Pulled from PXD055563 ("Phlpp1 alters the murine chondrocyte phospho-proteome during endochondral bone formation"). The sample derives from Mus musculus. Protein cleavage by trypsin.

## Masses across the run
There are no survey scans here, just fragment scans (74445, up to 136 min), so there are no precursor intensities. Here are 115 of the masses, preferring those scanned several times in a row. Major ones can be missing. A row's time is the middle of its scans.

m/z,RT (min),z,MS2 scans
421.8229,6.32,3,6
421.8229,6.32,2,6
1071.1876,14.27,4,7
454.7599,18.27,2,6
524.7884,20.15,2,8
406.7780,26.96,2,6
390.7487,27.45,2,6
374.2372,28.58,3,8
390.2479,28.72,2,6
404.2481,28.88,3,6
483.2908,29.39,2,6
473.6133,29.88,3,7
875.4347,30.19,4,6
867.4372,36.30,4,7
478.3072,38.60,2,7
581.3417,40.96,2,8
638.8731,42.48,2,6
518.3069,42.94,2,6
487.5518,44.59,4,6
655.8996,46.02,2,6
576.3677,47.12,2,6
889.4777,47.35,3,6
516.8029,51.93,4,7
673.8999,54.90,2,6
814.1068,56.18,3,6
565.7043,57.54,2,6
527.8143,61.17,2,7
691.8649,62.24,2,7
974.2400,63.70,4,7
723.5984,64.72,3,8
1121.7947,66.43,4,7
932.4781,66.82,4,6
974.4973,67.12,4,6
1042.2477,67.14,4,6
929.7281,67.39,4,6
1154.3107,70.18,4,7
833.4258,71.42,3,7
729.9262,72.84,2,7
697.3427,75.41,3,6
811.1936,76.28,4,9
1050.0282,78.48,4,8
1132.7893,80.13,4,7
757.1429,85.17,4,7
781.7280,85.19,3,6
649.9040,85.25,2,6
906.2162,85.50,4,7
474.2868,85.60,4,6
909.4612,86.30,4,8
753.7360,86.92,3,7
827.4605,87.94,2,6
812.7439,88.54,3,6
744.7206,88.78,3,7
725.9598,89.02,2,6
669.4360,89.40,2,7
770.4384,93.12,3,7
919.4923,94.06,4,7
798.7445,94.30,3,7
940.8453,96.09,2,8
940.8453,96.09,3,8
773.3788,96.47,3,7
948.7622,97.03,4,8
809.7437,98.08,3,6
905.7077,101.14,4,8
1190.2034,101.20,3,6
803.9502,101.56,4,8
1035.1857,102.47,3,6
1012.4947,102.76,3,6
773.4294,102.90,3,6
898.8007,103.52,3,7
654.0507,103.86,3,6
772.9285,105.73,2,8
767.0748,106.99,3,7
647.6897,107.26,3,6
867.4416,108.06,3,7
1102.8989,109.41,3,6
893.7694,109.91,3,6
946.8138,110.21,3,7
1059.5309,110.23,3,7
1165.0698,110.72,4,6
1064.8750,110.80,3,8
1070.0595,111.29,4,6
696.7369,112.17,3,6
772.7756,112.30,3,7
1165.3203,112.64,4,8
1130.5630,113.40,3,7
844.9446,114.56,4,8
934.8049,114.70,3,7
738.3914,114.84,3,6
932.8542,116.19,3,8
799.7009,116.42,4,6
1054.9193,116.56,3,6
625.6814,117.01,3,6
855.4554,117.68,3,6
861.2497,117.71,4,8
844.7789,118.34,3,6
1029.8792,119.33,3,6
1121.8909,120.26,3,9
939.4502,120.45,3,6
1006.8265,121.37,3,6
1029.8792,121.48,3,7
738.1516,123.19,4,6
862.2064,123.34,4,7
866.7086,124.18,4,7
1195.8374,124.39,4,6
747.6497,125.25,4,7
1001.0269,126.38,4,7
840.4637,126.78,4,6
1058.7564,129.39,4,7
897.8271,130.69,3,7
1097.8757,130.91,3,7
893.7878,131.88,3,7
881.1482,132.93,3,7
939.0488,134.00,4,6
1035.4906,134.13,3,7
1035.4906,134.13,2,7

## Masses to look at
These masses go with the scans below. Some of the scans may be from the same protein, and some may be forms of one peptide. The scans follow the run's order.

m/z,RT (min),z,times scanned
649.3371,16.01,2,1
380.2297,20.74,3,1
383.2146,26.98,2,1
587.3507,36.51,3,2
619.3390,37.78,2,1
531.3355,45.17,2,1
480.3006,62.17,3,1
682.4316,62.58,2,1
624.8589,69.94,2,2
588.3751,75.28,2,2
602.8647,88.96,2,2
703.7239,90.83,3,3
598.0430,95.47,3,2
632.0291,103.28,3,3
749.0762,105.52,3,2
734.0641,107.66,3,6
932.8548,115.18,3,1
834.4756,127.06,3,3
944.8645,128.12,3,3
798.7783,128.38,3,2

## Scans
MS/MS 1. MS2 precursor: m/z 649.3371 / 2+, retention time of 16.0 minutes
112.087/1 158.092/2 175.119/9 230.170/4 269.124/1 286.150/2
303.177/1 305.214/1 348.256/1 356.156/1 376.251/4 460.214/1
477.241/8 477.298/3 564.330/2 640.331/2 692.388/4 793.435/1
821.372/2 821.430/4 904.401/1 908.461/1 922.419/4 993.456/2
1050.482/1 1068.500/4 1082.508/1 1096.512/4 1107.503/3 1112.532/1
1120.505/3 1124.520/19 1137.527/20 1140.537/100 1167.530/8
Possible peptides:
#1 [+304.2071]-ATSQESSQR	99%
Annotation:
y1 175.119
y4 477.241
b4 692.388
b1 376.251
b5 821.430
y8 922.419
b2 477.298
y7 821.372
precursor-18(2+) 640.331
y2-17 286.150
y1-17 158.092
b3 564.330
a1 348.256
b6 908.461
intact tag 305.214
y4-17 460.214
y2 303.177
y8-18 904.401
a5 793.435
immonium R-17 112.087

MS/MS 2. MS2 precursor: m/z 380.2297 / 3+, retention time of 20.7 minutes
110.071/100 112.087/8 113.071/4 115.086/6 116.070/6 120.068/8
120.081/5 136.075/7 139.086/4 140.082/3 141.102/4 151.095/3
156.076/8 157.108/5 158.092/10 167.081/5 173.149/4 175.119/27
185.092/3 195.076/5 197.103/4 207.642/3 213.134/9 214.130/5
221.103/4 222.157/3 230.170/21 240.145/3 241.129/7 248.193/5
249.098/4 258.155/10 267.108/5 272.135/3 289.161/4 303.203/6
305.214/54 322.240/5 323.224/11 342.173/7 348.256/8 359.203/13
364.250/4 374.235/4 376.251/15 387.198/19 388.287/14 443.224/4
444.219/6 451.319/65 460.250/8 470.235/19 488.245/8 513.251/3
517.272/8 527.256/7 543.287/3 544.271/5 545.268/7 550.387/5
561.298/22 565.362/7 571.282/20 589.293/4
Possible peptides:
#1 RTETTVK[+304.2071]	98%
Annotation:
y1 451.319
intact tag 305.214
a5 561.298
b5-18 571.282
b4-18 470.235
b3 387.198
a3 359.203
b2 258.155
a4 460.250
b4 488.245
immonium R-17 112.087
b2-17 241.129
y2 550.387
b5 589.293
b2-18 240.145

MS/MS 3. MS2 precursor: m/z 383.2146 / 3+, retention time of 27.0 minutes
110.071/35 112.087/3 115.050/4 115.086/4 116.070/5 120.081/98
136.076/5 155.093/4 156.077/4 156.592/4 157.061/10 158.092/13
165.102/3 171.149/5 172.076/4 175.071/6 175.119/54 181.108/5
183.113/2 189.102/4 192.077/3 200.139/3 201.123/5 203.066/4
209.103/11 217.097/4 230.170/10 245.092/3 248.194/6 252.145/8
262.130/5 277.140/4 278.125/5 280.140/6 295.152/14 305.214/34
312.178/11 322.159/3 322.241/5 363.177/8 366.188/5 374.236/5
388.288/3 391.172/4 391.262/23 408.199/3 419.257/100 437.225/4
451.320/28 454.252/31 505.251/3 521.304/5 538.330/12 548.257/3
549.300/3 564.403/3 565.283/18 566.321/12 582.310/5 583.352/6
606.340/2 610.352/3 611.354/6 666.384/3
Possible peptides:
#1 [+304.2071]-NFQAAHR	98%
Annotation:
b1 419.257
immonium F 120.081
y1 175.119
immonium H 110.071
intact tag 305.214
y4 454.252
a1 391.262
y5-17 565.283
y2-17 295.152
y1-17 158.092
b2 566.321
a2 538.330
y2 312.178
int(AH) 209.103
int(AAH) 280.140
y5 582.310
y3-17 366.188
int(AH-28) 181.108
y2(2+) 156.592
y4-17 437.225
immonium R-17 112.087
a3 666.384
int(QAAH) 408.199
b2-17 549.300

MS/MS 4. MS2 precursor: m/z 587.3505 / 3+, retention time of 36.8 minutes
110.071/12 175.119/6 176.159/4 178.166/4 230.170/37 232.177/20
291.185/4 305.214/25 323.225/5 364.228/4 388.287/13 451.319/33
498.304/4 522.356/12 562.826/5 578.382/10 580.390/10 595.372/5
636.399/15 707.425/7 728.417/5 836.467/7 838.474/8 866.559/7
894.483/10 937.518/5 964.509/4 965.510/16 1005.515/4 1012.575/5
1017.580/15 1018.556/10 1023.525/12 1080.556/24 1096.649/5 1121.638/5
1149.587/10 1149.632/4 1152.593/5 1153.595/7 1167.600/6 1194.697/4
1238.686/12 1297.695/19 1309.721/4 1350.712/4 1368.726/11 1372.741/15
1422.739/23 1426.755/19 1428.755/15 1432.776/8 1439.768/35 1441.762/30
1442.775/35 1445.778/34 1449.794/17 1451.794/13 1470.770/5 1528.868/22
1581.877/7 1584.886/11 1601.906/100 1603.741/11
Possible peptides:
#1 [+304.2071]-K[+304.2071]EEEGQK[+304.2071]	90%
Annotation:
y1 451.319
intact tag 305.214
y3 636.399
y6 1023.525
y5 894.483
b2 866.559
b4(2+) 562.826
y6-18 1005.515
b6 1309.721
b3(2+) 498.304

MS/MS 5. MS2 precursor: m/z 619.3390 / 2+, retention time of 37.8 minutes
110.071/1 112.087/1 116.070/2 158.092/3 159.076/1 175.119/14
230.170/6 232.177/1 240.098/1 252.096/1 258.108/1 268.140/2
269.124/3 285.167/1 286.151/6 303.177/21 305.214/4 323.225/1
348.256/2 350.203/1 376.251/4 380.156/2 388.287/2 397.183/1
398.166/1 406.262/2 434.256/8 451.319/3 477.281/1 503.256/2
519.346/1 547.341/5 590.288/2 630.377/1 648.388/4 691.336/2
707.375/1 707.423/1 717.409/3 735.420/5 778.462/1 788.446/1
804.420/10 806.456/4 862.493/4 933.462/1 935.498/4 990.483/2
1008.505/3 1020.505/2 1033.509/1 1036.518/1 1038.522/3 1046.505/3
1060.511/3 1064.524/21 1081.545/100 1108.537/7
Possible peptides:
#1 [+304.2071]-ELTSAEQR	99%
Annotation:
y2 303.177
y1 175.119
y7 804.420
b1 434.256
y2-17 286.151
b2 547.341
b4 735.420
intact tag 305.214
b6 935.498
b5 806.456
b3 648.388
b4-18 717.409
y1-17 158.092
y5 590.288
y6 691.336
a1 406.262
y4 503.256
b3-18 630.377
y2-18 285.167
b5-18 788.446
immonium R-17 112.087
a5 778.462
a2 519.346
a4 707.423

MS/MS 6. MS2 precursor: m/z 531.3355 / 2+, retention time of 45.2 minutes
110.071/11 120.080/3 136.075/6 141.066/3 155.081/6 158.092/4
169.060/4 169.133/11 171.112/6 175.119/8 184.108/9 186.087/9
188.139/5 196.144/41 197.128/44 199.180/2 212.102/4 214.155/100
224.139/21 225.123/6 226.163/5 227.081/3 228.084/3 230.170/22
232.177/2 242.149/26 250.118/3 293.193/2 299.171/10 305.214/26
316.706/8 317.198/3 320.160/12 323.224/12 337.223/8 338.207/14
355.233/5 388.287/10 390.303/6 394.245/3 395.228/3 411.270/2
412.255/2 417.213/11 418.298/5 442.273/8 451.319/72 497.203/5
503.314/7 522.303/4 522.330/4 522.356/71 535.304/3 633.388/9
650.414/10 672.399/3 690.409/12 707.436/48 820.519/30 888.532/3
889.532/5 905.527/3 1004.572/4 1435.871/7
Possible peptides:
#1 QILGQAK[+304.2071]	99%
Annotation:
a2 214.155
y1 451.319
y2 522.356
y4 707.436
y5 820.519
intact tag 305.214
b2 242.149
b2-18 224.139
b3-17 338.207
y4-17 690.409
y3 650.414
int(LGQ) 299.171
y3-17 633.388
int(GQ) 186.087
b3-18 337.223
b2-17 225.123
int(LG) 171.112
b3 355.233
precursor-18(2+) 522.330
int(GQ-28) 158.092
b5-18 522.303
b4-17 395.228
b4-18 394.245
b4 412.255

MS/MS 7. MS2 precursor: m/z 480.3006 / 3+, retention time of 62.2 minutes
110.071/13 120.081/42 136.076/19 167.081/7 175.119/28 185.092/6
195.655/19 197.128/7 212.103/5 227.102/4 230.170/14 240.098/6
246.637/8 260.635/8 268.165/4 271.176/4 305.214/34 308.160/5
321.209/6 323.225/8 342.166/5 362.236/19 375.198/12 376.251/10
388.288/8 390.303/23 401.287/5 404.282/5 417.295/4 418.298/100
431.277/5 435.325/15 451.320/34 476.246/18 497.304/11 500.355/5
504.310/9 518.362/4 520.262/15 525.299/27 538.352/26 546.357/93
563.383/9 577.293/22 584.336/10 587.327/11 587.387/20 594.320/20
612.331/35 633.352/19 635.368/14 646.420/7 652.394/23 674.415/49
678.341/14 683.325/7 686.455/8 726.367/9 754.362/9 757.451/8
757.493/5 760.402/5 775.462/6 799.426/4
Possible peptides:
#1 [+304.2071]-IQQLNSK[+304.2071]	98%
Annotation:
b1 418.298
b2 546.357
b3 674.415
y1 451.320
intact tag 305.214
y2 538.352
y3 652.394
a1 390.303
y3-17 635.368
a3 646.420
a2 518.362

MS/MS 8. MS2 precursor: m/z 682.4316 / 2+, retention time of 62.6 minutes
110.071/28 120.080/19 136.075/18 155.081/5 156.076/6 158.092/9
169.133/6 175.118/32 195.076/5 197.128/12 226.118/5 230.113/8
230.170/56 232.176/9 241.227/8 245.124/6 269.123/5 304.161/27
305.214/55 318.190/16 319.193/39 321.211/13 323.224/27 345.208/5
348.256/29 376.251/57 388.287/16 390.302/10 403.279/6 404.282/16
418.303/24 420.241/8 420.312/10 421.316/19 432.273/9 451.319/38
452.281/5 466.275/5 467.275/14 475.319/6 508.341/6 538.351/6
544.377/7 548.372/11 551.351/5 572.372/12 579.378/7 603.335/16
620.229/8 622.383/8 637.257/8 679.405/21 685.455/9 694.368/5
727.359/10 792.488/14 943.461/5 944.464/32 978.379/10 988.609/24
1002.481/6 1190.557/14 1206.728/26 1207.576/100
Possible peptides:
#1 [+304.2071]-APVIGGGGK[+304.2071]	99%
Annotation:
b1 376.251
intact tag 305.214
y1 451.319
a1 348.256
y8 988.609
y5 679.405
y6 792.488
b3 572.372
b4 685.455
y4 622.383
a3 544.377
y2 508.341

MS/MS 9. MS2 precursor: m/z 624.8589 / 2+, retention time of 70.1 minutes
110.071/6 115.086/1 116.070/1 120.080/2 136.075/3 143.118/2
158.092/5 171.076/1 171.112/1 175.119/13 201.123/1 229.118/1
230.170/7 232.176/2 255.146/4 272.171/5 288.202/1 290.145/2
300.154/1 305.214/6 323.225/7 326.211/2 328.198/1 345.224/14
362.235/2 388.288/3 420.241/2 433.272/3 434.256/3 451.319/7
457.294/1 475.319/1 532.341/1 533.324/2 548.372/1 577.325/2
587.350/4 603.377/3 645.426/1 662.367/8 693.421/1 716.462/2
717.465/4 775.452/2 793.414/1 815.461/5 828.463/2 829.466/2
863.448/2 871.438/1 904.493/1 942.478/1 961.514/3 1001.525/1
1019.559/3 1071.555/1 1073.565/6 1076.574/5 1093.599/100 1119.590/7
Possible peptides:
#1 [+304.2071]-EVELEGIR	99%
Annotation:
y3 345.224
y1 175.119
b3 662.367
intact tag 305.214
y7 815.461
y1-17 158.092
y5 587.350
b1 434.256
b6 961.514
b2 533.324
b4 775.452
b5 904.493
y2 288.202
y3-17 328.198
int(LEG) 300.154

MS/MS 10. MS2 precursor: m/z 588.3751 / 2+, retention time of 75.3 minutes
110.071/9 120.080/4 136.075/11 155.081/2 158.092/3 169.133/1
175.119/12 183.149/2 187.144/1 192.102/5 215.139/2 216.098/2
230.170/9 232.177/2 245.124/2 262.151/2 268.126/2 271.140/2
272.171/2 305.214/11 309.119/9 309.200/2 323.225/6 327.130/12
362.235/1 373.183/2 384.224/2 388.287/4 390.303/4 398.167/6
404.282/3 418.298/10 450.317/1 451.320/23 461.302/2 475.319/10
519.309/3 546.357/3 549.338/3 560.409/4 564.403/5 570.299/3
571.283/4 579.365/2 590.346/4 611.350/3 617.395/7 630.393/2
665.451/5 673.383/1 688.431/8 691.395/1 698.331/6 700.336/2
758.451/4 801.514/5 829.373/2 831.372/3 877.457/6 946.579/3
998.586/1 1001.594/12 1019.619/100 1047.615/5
Possible peptides:
#1 [+304.2071]-LQAALISR	99%
Annotation:
y1 175.119
intact tag 305.214
b1 418.298
b4 688.431
b3 617.395
b5 801.514
a1 390.303
y7 758.451
b2 546.357
y1-17 158.092
y2-17 245.124
y6 630.393
precursor-18(2+) 579.365
y2 262.151

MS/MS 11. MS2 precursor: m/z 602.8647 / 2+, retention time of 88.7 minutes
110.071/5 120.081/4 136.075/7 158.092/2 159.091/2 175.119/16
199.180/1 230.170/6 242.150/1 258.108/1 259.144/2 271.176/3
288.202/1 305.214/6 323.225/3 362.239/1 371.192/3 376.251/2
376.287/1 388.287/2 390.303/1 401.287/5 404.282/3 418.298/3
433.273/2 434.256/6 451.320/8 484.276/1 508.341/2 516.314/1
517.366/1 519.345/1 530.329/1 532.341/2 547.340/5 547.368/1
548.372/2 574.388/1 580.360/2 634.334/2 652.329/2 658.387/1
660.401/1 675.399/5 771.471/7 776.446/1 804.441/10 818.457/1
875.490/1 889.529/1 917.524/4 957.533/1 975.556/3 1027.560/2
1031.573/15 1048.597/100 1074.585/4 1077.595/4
Possible peptides:
#1 [+304.2071]-ELQELLR	99%
Annotation:
y1 175.119
b4 804.441
y6 771.471
intact tag 305.214
b1 434.256
y3 401.287
b2 547.340
b3 675.399
b5 917.524
int(LQE) 371.192
y2-17 271.176
y1-17 158.092
y2 288.202
a2 519.345
a4 776.446
y4 530.329
a5 889.529
int(LQEL) 484.276
y5 658.387

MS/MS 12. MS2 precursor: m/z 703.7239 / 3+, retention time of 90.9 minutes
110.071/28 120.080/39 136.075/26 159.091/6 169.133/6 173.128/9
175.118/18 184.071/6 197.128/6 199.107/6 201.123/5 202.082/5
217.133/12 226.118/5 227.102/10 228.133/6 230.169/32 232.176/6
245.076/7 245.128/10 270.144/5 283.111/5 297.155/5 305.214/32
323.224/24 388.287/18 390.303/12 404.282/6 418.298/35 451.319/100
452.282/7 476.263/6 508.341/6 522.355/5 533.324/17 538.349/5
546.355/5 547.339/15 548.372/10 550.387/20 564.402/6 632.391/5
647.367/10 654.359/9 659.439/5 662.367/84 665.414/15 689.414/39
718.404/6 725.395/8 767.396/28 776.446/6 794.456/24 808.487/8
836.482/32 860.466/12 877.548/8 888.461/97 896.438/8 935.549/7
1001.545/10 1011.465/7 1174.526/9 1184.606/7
Possible peptides:
#1 [+304.2071]-IEDPEINSIEDVK[+304.2071]	99%
Annotation:
y1 451.319
b5 888.461
b3 662.367
b1 418.298
intact tag 305.214
y4 794.456
y2 550.387
y3 665.414
b2 547.339
a1 390.303
a5 860.466
int(PE) 227.102
b6 1001.545
int(SI-28) 173.128
int(ED) 245.076
b8-18 1184.606
int(NS-18) 184.071
int(PE-28) 199.107
y4-18 776.446
int(IN) 228.133
int(NS) 202.082
int(SI) 201.123

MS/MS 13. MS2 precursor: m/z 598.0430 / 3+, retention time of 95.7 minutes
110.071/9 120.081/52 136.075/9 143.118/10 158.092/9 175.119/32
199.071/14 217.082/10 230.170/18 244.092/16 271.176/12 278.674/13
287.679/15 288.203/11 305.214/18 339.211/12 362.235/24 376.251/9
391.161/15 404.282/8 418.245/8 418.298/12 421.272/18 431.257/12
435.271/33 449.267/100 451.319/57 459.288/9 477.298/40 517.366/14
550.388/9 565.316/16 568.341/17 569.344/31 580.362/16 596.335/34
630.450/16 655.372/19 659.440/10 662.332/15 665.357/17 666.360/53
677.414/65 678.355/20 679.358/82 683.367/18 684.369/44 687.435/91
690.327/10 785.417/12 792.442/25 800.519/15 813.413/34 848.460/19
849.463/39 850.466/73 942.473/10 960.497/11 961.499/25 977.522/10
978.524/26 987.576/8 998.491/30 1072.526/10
Possible peptides:
#1 [+304.2071]-ATPLLTTLPEK[+304.2071]	99%
Annotation:
b4 687.435
y3 677.414
y1 451.319
b2 477.298
intact tag 305.214
y2 580.362
b5 800.519
y3(2+) 339.211
a4 659.440
b2-18 459.288
b1 376.251

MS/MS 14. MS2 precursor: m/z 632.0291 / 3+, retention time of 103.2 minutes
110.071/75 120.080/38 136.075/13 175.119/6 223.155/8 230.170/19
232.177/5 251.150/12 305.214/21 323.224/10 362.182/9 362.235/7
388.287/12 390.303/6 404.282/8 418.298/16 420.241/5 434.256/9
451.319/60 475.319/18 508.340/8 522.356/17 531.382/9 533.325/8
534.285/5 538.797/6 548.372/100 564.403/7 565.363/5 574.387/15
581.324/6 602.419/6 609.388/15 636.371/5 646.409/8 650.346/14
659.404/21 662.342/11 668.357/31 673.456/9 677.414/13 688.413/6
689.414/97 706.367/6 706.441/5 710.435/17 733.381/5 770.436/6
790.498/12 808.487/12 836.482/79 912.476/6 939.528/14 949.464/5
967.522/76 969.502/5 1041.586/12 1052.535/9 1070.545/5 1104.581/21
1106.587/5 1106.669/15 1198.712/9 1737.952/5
Possible peptides:
#1 [+304.2071]-GLVDFMHLEPK[+304.2071]	99%
Annotation:
y2 548.372
b4 689.414
b5 836.482
b6 967.522
immonium H 110.071
y1 451.319
immonium F 120.080
y3-18 659.404
b7 1104.581
intact tag 305.214
b2 475.319
b3 574.387
a6 939.528
y3 677.414
y4 790.498
a5 808.487
int(HL) 251.150
int(HL-28) 223.155
b1 362.235

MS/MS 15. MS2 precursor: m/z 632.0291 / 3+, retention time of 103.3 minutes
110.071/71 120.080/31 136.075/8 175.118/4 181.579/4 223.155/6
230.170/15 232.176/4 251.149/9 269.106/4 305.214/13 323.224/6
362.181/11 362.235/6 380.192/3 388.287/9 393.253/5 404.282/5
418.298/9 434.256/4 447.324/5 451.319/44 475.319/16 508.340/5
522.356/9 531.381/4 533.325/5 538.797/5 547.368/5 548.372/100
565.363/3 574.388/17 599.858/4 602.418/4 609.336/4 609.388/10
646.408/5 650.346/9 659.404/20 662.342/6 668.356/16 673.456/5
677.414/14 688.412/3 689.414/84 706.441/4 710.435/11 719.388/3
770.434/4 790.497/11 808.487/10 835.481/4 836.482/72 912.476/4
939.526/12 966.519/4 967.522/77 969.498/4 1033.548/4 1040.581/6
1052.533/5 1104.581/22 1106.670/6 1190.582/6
The same precursor as scan 14 and at about the same time. The peaks in common include scan 14's b4, b5, b6, b7, y1, y2, y3 and y4.
Possible peptides:
#1 [+304.2071]-GLVDFMHLEPK[+304.2071]	99%
Annotation:
y2 548.372
b4 689.414
b6 967.522
b5 836.482
immonium H 110.071
y1 451.319
immonium F 120.080
b7 1104.581
y3-18 659.404
b3 574.388
b2 475.319
y3 677.414
intact tag 305.214
a6 939.526
y4 790.497
int(HLE-18) 362.181
a5 808.487
int(HL) 251.149
y6-18 1040.581
int(HL-28) 223.155
b1 362.235
a2 447.324
int(MH) 269.106
b8(2+) 609.336
int(HLE) 380.192

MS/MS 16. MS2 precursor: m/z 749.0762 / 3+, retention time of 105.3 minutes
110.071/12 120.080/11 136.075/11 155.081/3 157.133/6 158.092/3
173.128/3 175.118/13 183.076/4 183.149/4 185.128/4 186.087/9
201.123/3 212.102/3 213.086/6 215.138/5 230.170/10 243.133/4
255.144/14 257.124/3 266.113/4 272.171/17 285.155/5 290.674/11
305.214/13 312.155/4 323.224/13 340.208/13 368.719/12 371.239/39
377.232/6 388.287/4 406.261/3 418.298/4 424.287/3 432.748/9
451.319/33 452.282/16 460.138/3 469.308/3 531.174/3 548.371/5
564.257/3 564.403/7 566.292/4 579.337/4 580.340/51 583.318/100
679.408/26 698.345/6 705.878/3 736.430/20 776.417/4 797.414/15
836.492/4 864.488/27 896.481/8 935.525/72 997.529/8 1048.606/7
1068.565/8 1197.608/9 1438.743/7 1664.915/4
Possible peptides:
#1 [+304.2071]-FQVGQAIEATVVDPDVPR	99%
Annotation:
y5 583.318
b6 935.525
b2 580.340
y3 371.239
b5 864.488
b3 679.408
b4 736.430
y2 272.171
b1 452.282
y7 797.414
y2-17 255.144
y1 175.118
intact tag 305.214
immonium F 120.080
int(GQ) 186.087
y11 1197.608
y10 1068.565
y8 896.481
y9 997.529
b7 1048.606
int(DP) 213.086
y6 698.345
int(AI-28) 157.133
int(IE-28) 215.138
int(QVG) 285.155
int(VDP) 312.155
y5-17 566.292
int(IE) 243.133
int(AI) 185.128
a5 836.492
int(TV) 201.123
a1 424.287
y1-17 158.092
int(TV-28) 173.128
int(GQA) 257.124

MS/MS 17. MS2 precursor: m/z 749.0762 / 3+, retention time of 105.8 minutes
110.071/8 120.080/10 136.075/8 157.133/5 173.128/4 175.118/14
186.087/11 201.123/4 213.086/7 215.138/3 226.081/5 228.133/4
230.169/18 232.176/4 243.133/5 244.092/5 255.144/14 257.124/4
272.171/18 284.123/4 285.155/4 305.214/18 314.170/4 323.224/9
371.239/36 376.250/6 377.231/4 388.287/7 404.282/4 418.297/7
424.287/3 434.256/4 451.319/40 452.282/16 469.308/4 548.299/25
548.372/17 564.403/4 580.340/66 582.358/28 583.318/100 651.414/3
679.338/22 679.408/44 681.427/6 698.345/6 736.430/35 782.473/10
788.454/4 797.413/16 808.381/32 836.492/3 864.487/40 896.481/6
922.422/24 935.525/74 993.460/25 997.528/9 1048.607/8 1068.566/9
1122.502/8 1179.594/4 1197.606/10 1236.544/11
The same precursor as scan 16 and at about the same time. The peaks in common include scan 16's y3, y5, y6, y7, y8, y9, y10 and y11.
Possible peptides:
#1 [+304.2071]-FQVGQAIEATVVDPDVPR	99%
Annotation:
y5 583.318
b6 935.525
b2 580.340
b3 679.408
b5 864.487
y3 371.239
b4 736.430
intact tag 305.214
y2 272.171
y7 797.413
b1 452.282
y1 175.118
y2-17 255.144
int(GQ) 186.087
y11 1197.606
immonium F 120.080
y9 997.528
y10 1068.566
b7 1048.607
int(DP) 213.086
y8 896.481
y6 698.345
int(IE) 243.133
y11-18 1179.594
int(GQA) 257.124
int(QVG) 285.155
int(TV-28) 173.128
int(QV) 228.133
int(AIE) 314.170
int(TV) 201.123
int(IE-28) 215.138
a3 651.414
a5 836.492
a1 424.287
Looks chimeric with: [+304.2071]-AGDMENAENILTVMK[+304.2071], charge 3, m/z 748.73; its peaks: y1 451.319, b3 548.299, y2 582.358, b4 679.338, y3 681.427, y4 782.473, b5 808.381, b6 922.422, b7 993.460, b8 1122.502, b9 1236.544

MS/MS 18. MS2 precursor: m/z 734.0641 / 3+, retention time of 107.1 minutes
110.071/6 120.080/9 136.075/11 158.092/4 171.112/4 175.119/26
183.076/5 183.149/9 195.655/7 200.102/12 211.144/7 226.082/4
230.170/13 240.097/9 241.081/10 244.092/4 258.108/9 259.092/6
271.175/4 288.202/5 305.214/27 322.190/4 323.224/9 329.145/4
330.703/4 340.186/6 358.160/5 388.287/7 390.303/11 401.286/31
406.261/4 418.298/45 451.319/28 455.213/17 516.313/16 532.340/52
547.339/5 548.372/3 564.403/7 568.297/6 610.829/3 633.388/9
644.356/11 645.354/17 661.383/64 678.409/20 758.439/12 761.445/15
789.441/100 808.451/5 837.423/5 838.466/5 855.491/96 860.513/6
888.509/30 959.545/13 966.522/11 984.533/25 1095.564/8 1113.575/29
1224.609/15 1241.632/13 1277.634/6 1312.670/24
Possible peptides:
#1 [+304.2071]-LNEQVAQEEPLEDLLR	99%
Annotation:
b4 789.441
y7 855.491
b3 661.383
b2 532.340
b1 418.298
y3 401.286
b5 888.509
y9 1113.575
intact tag 305.214
y1 175.119
y8 984.533
y11 1312.670
int(PLED) 455.213
y5 645.354
y4 516.313
y10-17 1224.609
a4 761.445
y10 1241.632
b6 959.545
int(AQ) 200.102
y6 758.439
y8-18 966.522
b3-17 644.356
a1 390.303
int(EE-18) 241.081
int(PL-28) 183.149
a3 633.388
int(EQ) 258.108
int(EQ-18) 240.097
y9-18 1095.564
int(PL) 211.144
a5 860.513
int(PLEDL) 568.297
int(EPL) 340.186
int(EE) 259.092
y7-17 838.466
y2 288.202
int(LED) 358.160
y2-17 271.175
y1-17 158.092
int(NE-18) 226.082
int(VA) 171.112
int(AQE) 329.145
int(NE) 244.092

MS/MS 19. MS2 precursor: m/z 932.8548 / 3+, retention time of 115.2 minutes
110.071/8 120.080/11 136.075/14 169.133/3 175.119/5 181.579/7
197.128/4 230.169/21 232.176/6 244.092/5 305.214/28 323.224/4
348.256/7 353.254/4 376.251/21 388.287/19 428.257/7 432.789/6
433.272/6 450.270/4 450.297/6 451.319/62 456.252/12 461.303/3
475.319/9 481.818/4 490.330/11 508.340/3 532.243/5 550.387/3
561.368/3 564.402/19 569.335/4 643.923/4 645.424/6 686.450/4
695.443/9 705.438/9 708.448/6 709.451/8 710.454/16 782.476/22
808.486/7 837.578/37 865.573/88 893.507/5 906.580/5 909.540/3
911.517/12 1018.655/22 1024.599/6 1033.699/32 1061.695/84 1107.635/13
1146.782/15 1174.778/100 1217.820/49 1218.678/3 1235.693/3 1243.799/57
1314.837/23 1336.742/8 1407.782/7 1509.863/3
Possible peptides: no peptide assigned

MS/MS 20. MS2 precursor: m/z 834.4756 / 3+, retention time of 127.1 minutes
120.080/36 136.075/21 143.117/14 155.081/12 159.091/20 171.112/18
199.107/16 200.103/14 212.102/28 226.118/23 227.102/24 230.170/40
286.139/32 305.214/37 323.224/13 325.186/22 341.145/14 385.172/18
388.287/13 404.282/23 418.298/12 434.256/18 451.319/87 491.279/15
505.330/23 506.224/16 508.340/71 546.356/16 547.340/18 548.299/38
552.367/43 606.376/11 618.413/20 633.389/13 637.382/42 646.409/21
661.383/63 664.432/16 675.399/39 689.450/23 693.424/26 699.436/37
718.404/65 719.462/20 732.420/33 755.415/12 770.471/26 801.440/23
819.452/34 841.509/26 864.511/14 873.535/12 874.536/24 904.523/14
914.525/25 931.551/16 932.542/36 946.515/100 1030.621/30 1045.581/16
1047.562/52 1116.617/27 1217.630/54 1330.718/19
Possible peptides:
#1 [+304.2071]-ELQGSLDSTLAQLAAFTK[+304.2071]	99%
Annotation:
y1 451.319
b9-18 1217.630
b7 1047.562
y2 552.367
b3 675.399
intact tag 305.214
y3 699.436
immonium F 120.080
b6 932.542
b5 819.452
b4 732.420
y4 770.471
y5 841.509
b6-18 914.525
b5-18 801.440
b10-18 1330.718
b1 434.256
b2 547.340

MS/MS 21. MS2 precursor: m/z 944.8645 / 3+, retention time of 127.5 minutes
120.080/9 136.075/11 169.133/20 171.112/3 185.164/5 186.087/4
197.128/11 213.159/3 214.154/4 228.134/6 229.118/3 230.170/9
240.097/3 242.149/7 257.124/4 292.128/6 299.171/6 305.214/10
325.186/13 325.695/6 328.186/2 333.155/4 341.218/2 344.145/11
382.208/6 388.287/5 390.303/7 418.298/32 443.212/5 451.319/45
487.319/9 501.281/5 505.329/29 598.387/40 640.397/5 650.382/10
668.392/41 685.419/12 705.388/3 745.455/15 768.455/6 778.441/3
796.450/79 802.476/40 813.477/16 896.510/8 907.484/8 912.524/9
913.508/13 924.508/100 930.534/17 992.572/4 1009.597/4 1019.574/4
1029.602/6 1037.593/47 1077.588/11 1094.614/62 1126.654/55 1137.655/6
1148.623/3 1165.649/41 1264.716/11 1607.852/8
Possible peptides:
#1 [+304.2071]-ISYQQLGAVLDDVPVQGFFK[+304.2071]	99%
Annotation:
b5 924.508
b4 796.450
b7 1094.614
y7 1126.654
b6 1037.593
y1 451.319
b8 1165.649
b3 668.392
y4 802.476
y2 598.387
b1 418.298
b2 505.329
int(VP-28) 169.133
y5 930.534
y3 745.455
y5-17 913.508
int(PVQ) 325.186
immonium Y 136.075
int(VP) 197.128
b9 1264.716
int(LDD) 344.145
b7-17 1077.588
intact tag 305.214
b3-18 650.382
immonium F 120.080
b2-18 487.319
a5 896.510
b12 1607.852
b5-17 907.484
a1 390.303
int(QL) 242.149
int(VQ) 228.134
a4 768.455
y6 1029.602
int(PVQG) 382.208
a8 1137.655
int(YQ) 292.128
int(QLG) 299.171
int(VLDD) 443.212
a3 640.397
int(VL-28) 185.164
int(QQ) 257.124
int(QL-28) 214.154
int(QGF) 333.155
int(QG) 186.087
a6 1009.597
b6-18 1019.574
int(VL) 213.159
b8-17 1148.623
int(LG) 171.112
int(LD) 229.118
b4-18 778.441
int(VLD) 328.186
int(LGAV) 341.218

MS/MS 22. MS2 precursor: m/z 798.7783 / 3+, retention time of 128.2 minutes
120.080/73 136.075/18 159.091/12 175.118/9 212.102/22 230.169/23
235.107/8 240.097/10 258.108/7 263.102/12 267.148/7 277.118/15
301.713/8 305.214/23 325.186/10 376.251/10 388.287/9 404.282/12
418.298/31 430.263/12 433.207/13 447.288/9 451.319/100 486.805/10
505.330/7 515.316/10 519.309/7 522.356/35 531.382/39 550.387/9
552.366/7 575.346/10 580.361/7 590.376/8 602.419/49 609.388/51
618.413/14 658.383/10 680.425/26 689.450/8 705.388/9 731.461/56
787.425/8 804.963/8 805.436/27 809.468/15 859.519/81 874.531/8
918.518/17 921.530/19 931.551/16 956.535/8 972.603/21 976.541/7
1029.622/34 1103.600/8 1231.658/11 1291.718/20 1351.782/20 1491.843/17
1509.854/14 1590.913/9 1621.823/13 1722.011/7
Possible peptides:
#1 [+304.2071]-LLAEQLGFDFFEASAK[+304.2071]	99%
Annotation:
y1 451.319
b5 859.519
immonium F 120.080
b4 731.461
y3 609.388
b3 602.419
b2 531.382
y2 522.356
b7 1029.622
b1 418.298
y4 680.425
intact tag 305.214
b6 972.603
b9 1291.718
int(FE) 277.118
y5 809.468
int(LGFD) 433.207
int(FD) 263.102
int(EQ-18) 240.097
y6 956.535
y7 1103.600
int(FD-28) 235.107
y2-17 505.330
int(EQ) 258.108
Looks chimeric with: [+304.2071]-AAQTELGQQILADFEEAFPSQGTK[+304.2071], charge 4, m/z 797.68; its peaks: b2 447.288, y2 552.366, b3 575.346, b5 805.436, b6 918.518, y6 921.530, b9 1231.658

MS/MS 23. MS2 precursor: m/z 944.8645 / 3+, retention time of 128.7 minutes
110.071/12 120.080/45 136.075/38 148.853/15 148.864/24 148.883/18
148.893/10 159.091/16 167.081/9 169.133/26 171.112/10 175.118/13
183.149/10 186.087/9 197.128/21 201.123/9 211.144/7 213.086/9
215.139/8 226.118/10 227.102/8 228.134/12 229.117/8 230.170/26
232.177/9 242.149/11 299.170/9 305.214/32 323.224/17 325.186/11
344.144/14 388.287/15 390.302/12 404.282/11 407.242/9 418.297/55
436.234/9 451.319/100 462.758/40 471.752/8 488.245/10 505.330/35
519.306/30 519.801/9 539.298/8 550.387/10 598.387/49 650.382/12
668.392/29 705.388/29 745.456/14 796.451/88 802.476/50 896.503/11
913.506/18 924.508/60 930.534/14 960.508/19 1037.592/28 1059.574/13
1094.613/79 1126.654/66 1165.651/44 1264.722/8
Same precursor as scan 21. The peaks in common include scan 21's b8, b9, y1, y2, y3, y4, y5 and y7.
Possible peptides:
#1 [+304.2071]-ISYQQLGAVLDDVPVQGFFK[+304.2071]	99%
Annotation:
y1 451.319
b4 796.451
b7 1094.613
y7 1126.654
b5 924.508
b1 418.297
y4 802.476
y2 598.387
immonium F 120.080
b8 1165.651
immonium Y 136.075
b2 505.330
intact tag 305.214
b3 668.392
b6 1037.592
int(VP-28) 169.133
int(VP) 197.128
y5-17 913.506
y5 930.534
y3 745.456
int(LDD) 344.144
int(VQ) 228.134
b3-18 650.382
a1 390.302
int(QL) 242.149
int(PVQ) 325.186
int(LG) 171.112
int(LD-28) 201.123
int(QLG) 299.170
int(QG) 186.087
b9 1264.722
int(LD) 229.117

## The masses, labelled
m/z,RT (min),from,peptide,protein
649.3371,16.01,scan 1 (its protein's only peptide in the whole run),[+304.2071]-ATSQESSQR,Fancd2 (rests on one peptide)
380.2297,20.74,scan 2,RTETTVK[+304.2071],Ctnnd1
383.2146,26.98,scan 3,[+304.2071]-NFQAAHR,Psip1
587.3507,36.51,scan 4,[+304.2071]-K[+304.2071]EEEGQK[+304.2071],Psip1
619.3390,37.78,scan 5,[+304.2071]-ELTSAEQR,Golgb1
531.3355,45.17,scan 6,QILGQAK[+304.2071],Ndufa4
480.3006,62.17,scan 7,[+304.2071]-IQQLNSK[+304.2071],Golgb1
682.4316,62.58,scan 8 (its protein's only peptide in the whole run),[+304.2071]-APVIGGGGK[+304.2071],Cep76 (rests on one peptide)
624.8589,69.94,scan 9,[+304.2071]-EVELEGIR,Golgb1
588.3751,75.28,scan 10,[+304.2071]-LQAALISR,Golgb1
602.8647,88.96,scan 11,[+304.2071]-ELQELLR,Golgb1
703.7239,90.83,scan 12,[+304.2071]-IEDPEINSIEDVK[+304.2071],Pdcd11
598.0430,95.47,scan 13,[+304.2071]-ATPLLTTLPEK[+304.2071],Hsd17b10
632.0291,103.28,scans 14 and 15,[+304.2071]-GLVDFMHLEPK[+304.2071],Pdcd11
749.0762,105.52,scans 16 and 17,[+304.2071]-FQVGQAIEATVVDPDVPR,Pdcd11
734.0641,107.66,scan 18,[+304.2071]-LNEQVAQEEPLEDLLR,Pdcd11
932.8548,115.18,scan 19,unlabelled,-
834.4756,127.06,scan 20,[+304.2071]-ELQGSLDSTLAQLAAFTK[+304.2071],Golgb1
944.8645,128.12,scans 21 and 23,[+304.2071]-ISYQQLGAVLDDVPVQGFFK[+304.2071],Pdcd11
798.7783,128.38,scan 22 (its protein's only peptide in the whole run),[+304.2071]-LLAEQLGFDFFEASAK[+304.2071],Rab3b (rests on one peptide)

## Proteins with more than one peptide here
- Scans 3 and 4: 2 peptides of PC4 and SFRS1-interacting protein (Psip1, Q99JF8). These scans cover residues 232-238 and 291-297 of its 528 residues.
- Scans 5, 7, 9, 10, 11 and 20: 6 peptides of Golgb1 protein (Golgb1, B2RWW2). These scans cover residues 289-296, 1064-1071, 1474-1481, 1997-2003, 2163-2180 and 3027-3033 of its 3238 residues.
- Scans 12, 14, 15, 16, 17, 18, 21 and 23: 5 peptides of Protein RRP5 homolog (Pdcd11, Q6NS46). These scans cover residues 123-138, 306-316, 359-378, 1208-1225 and 1321-1333 of its 1862 residues.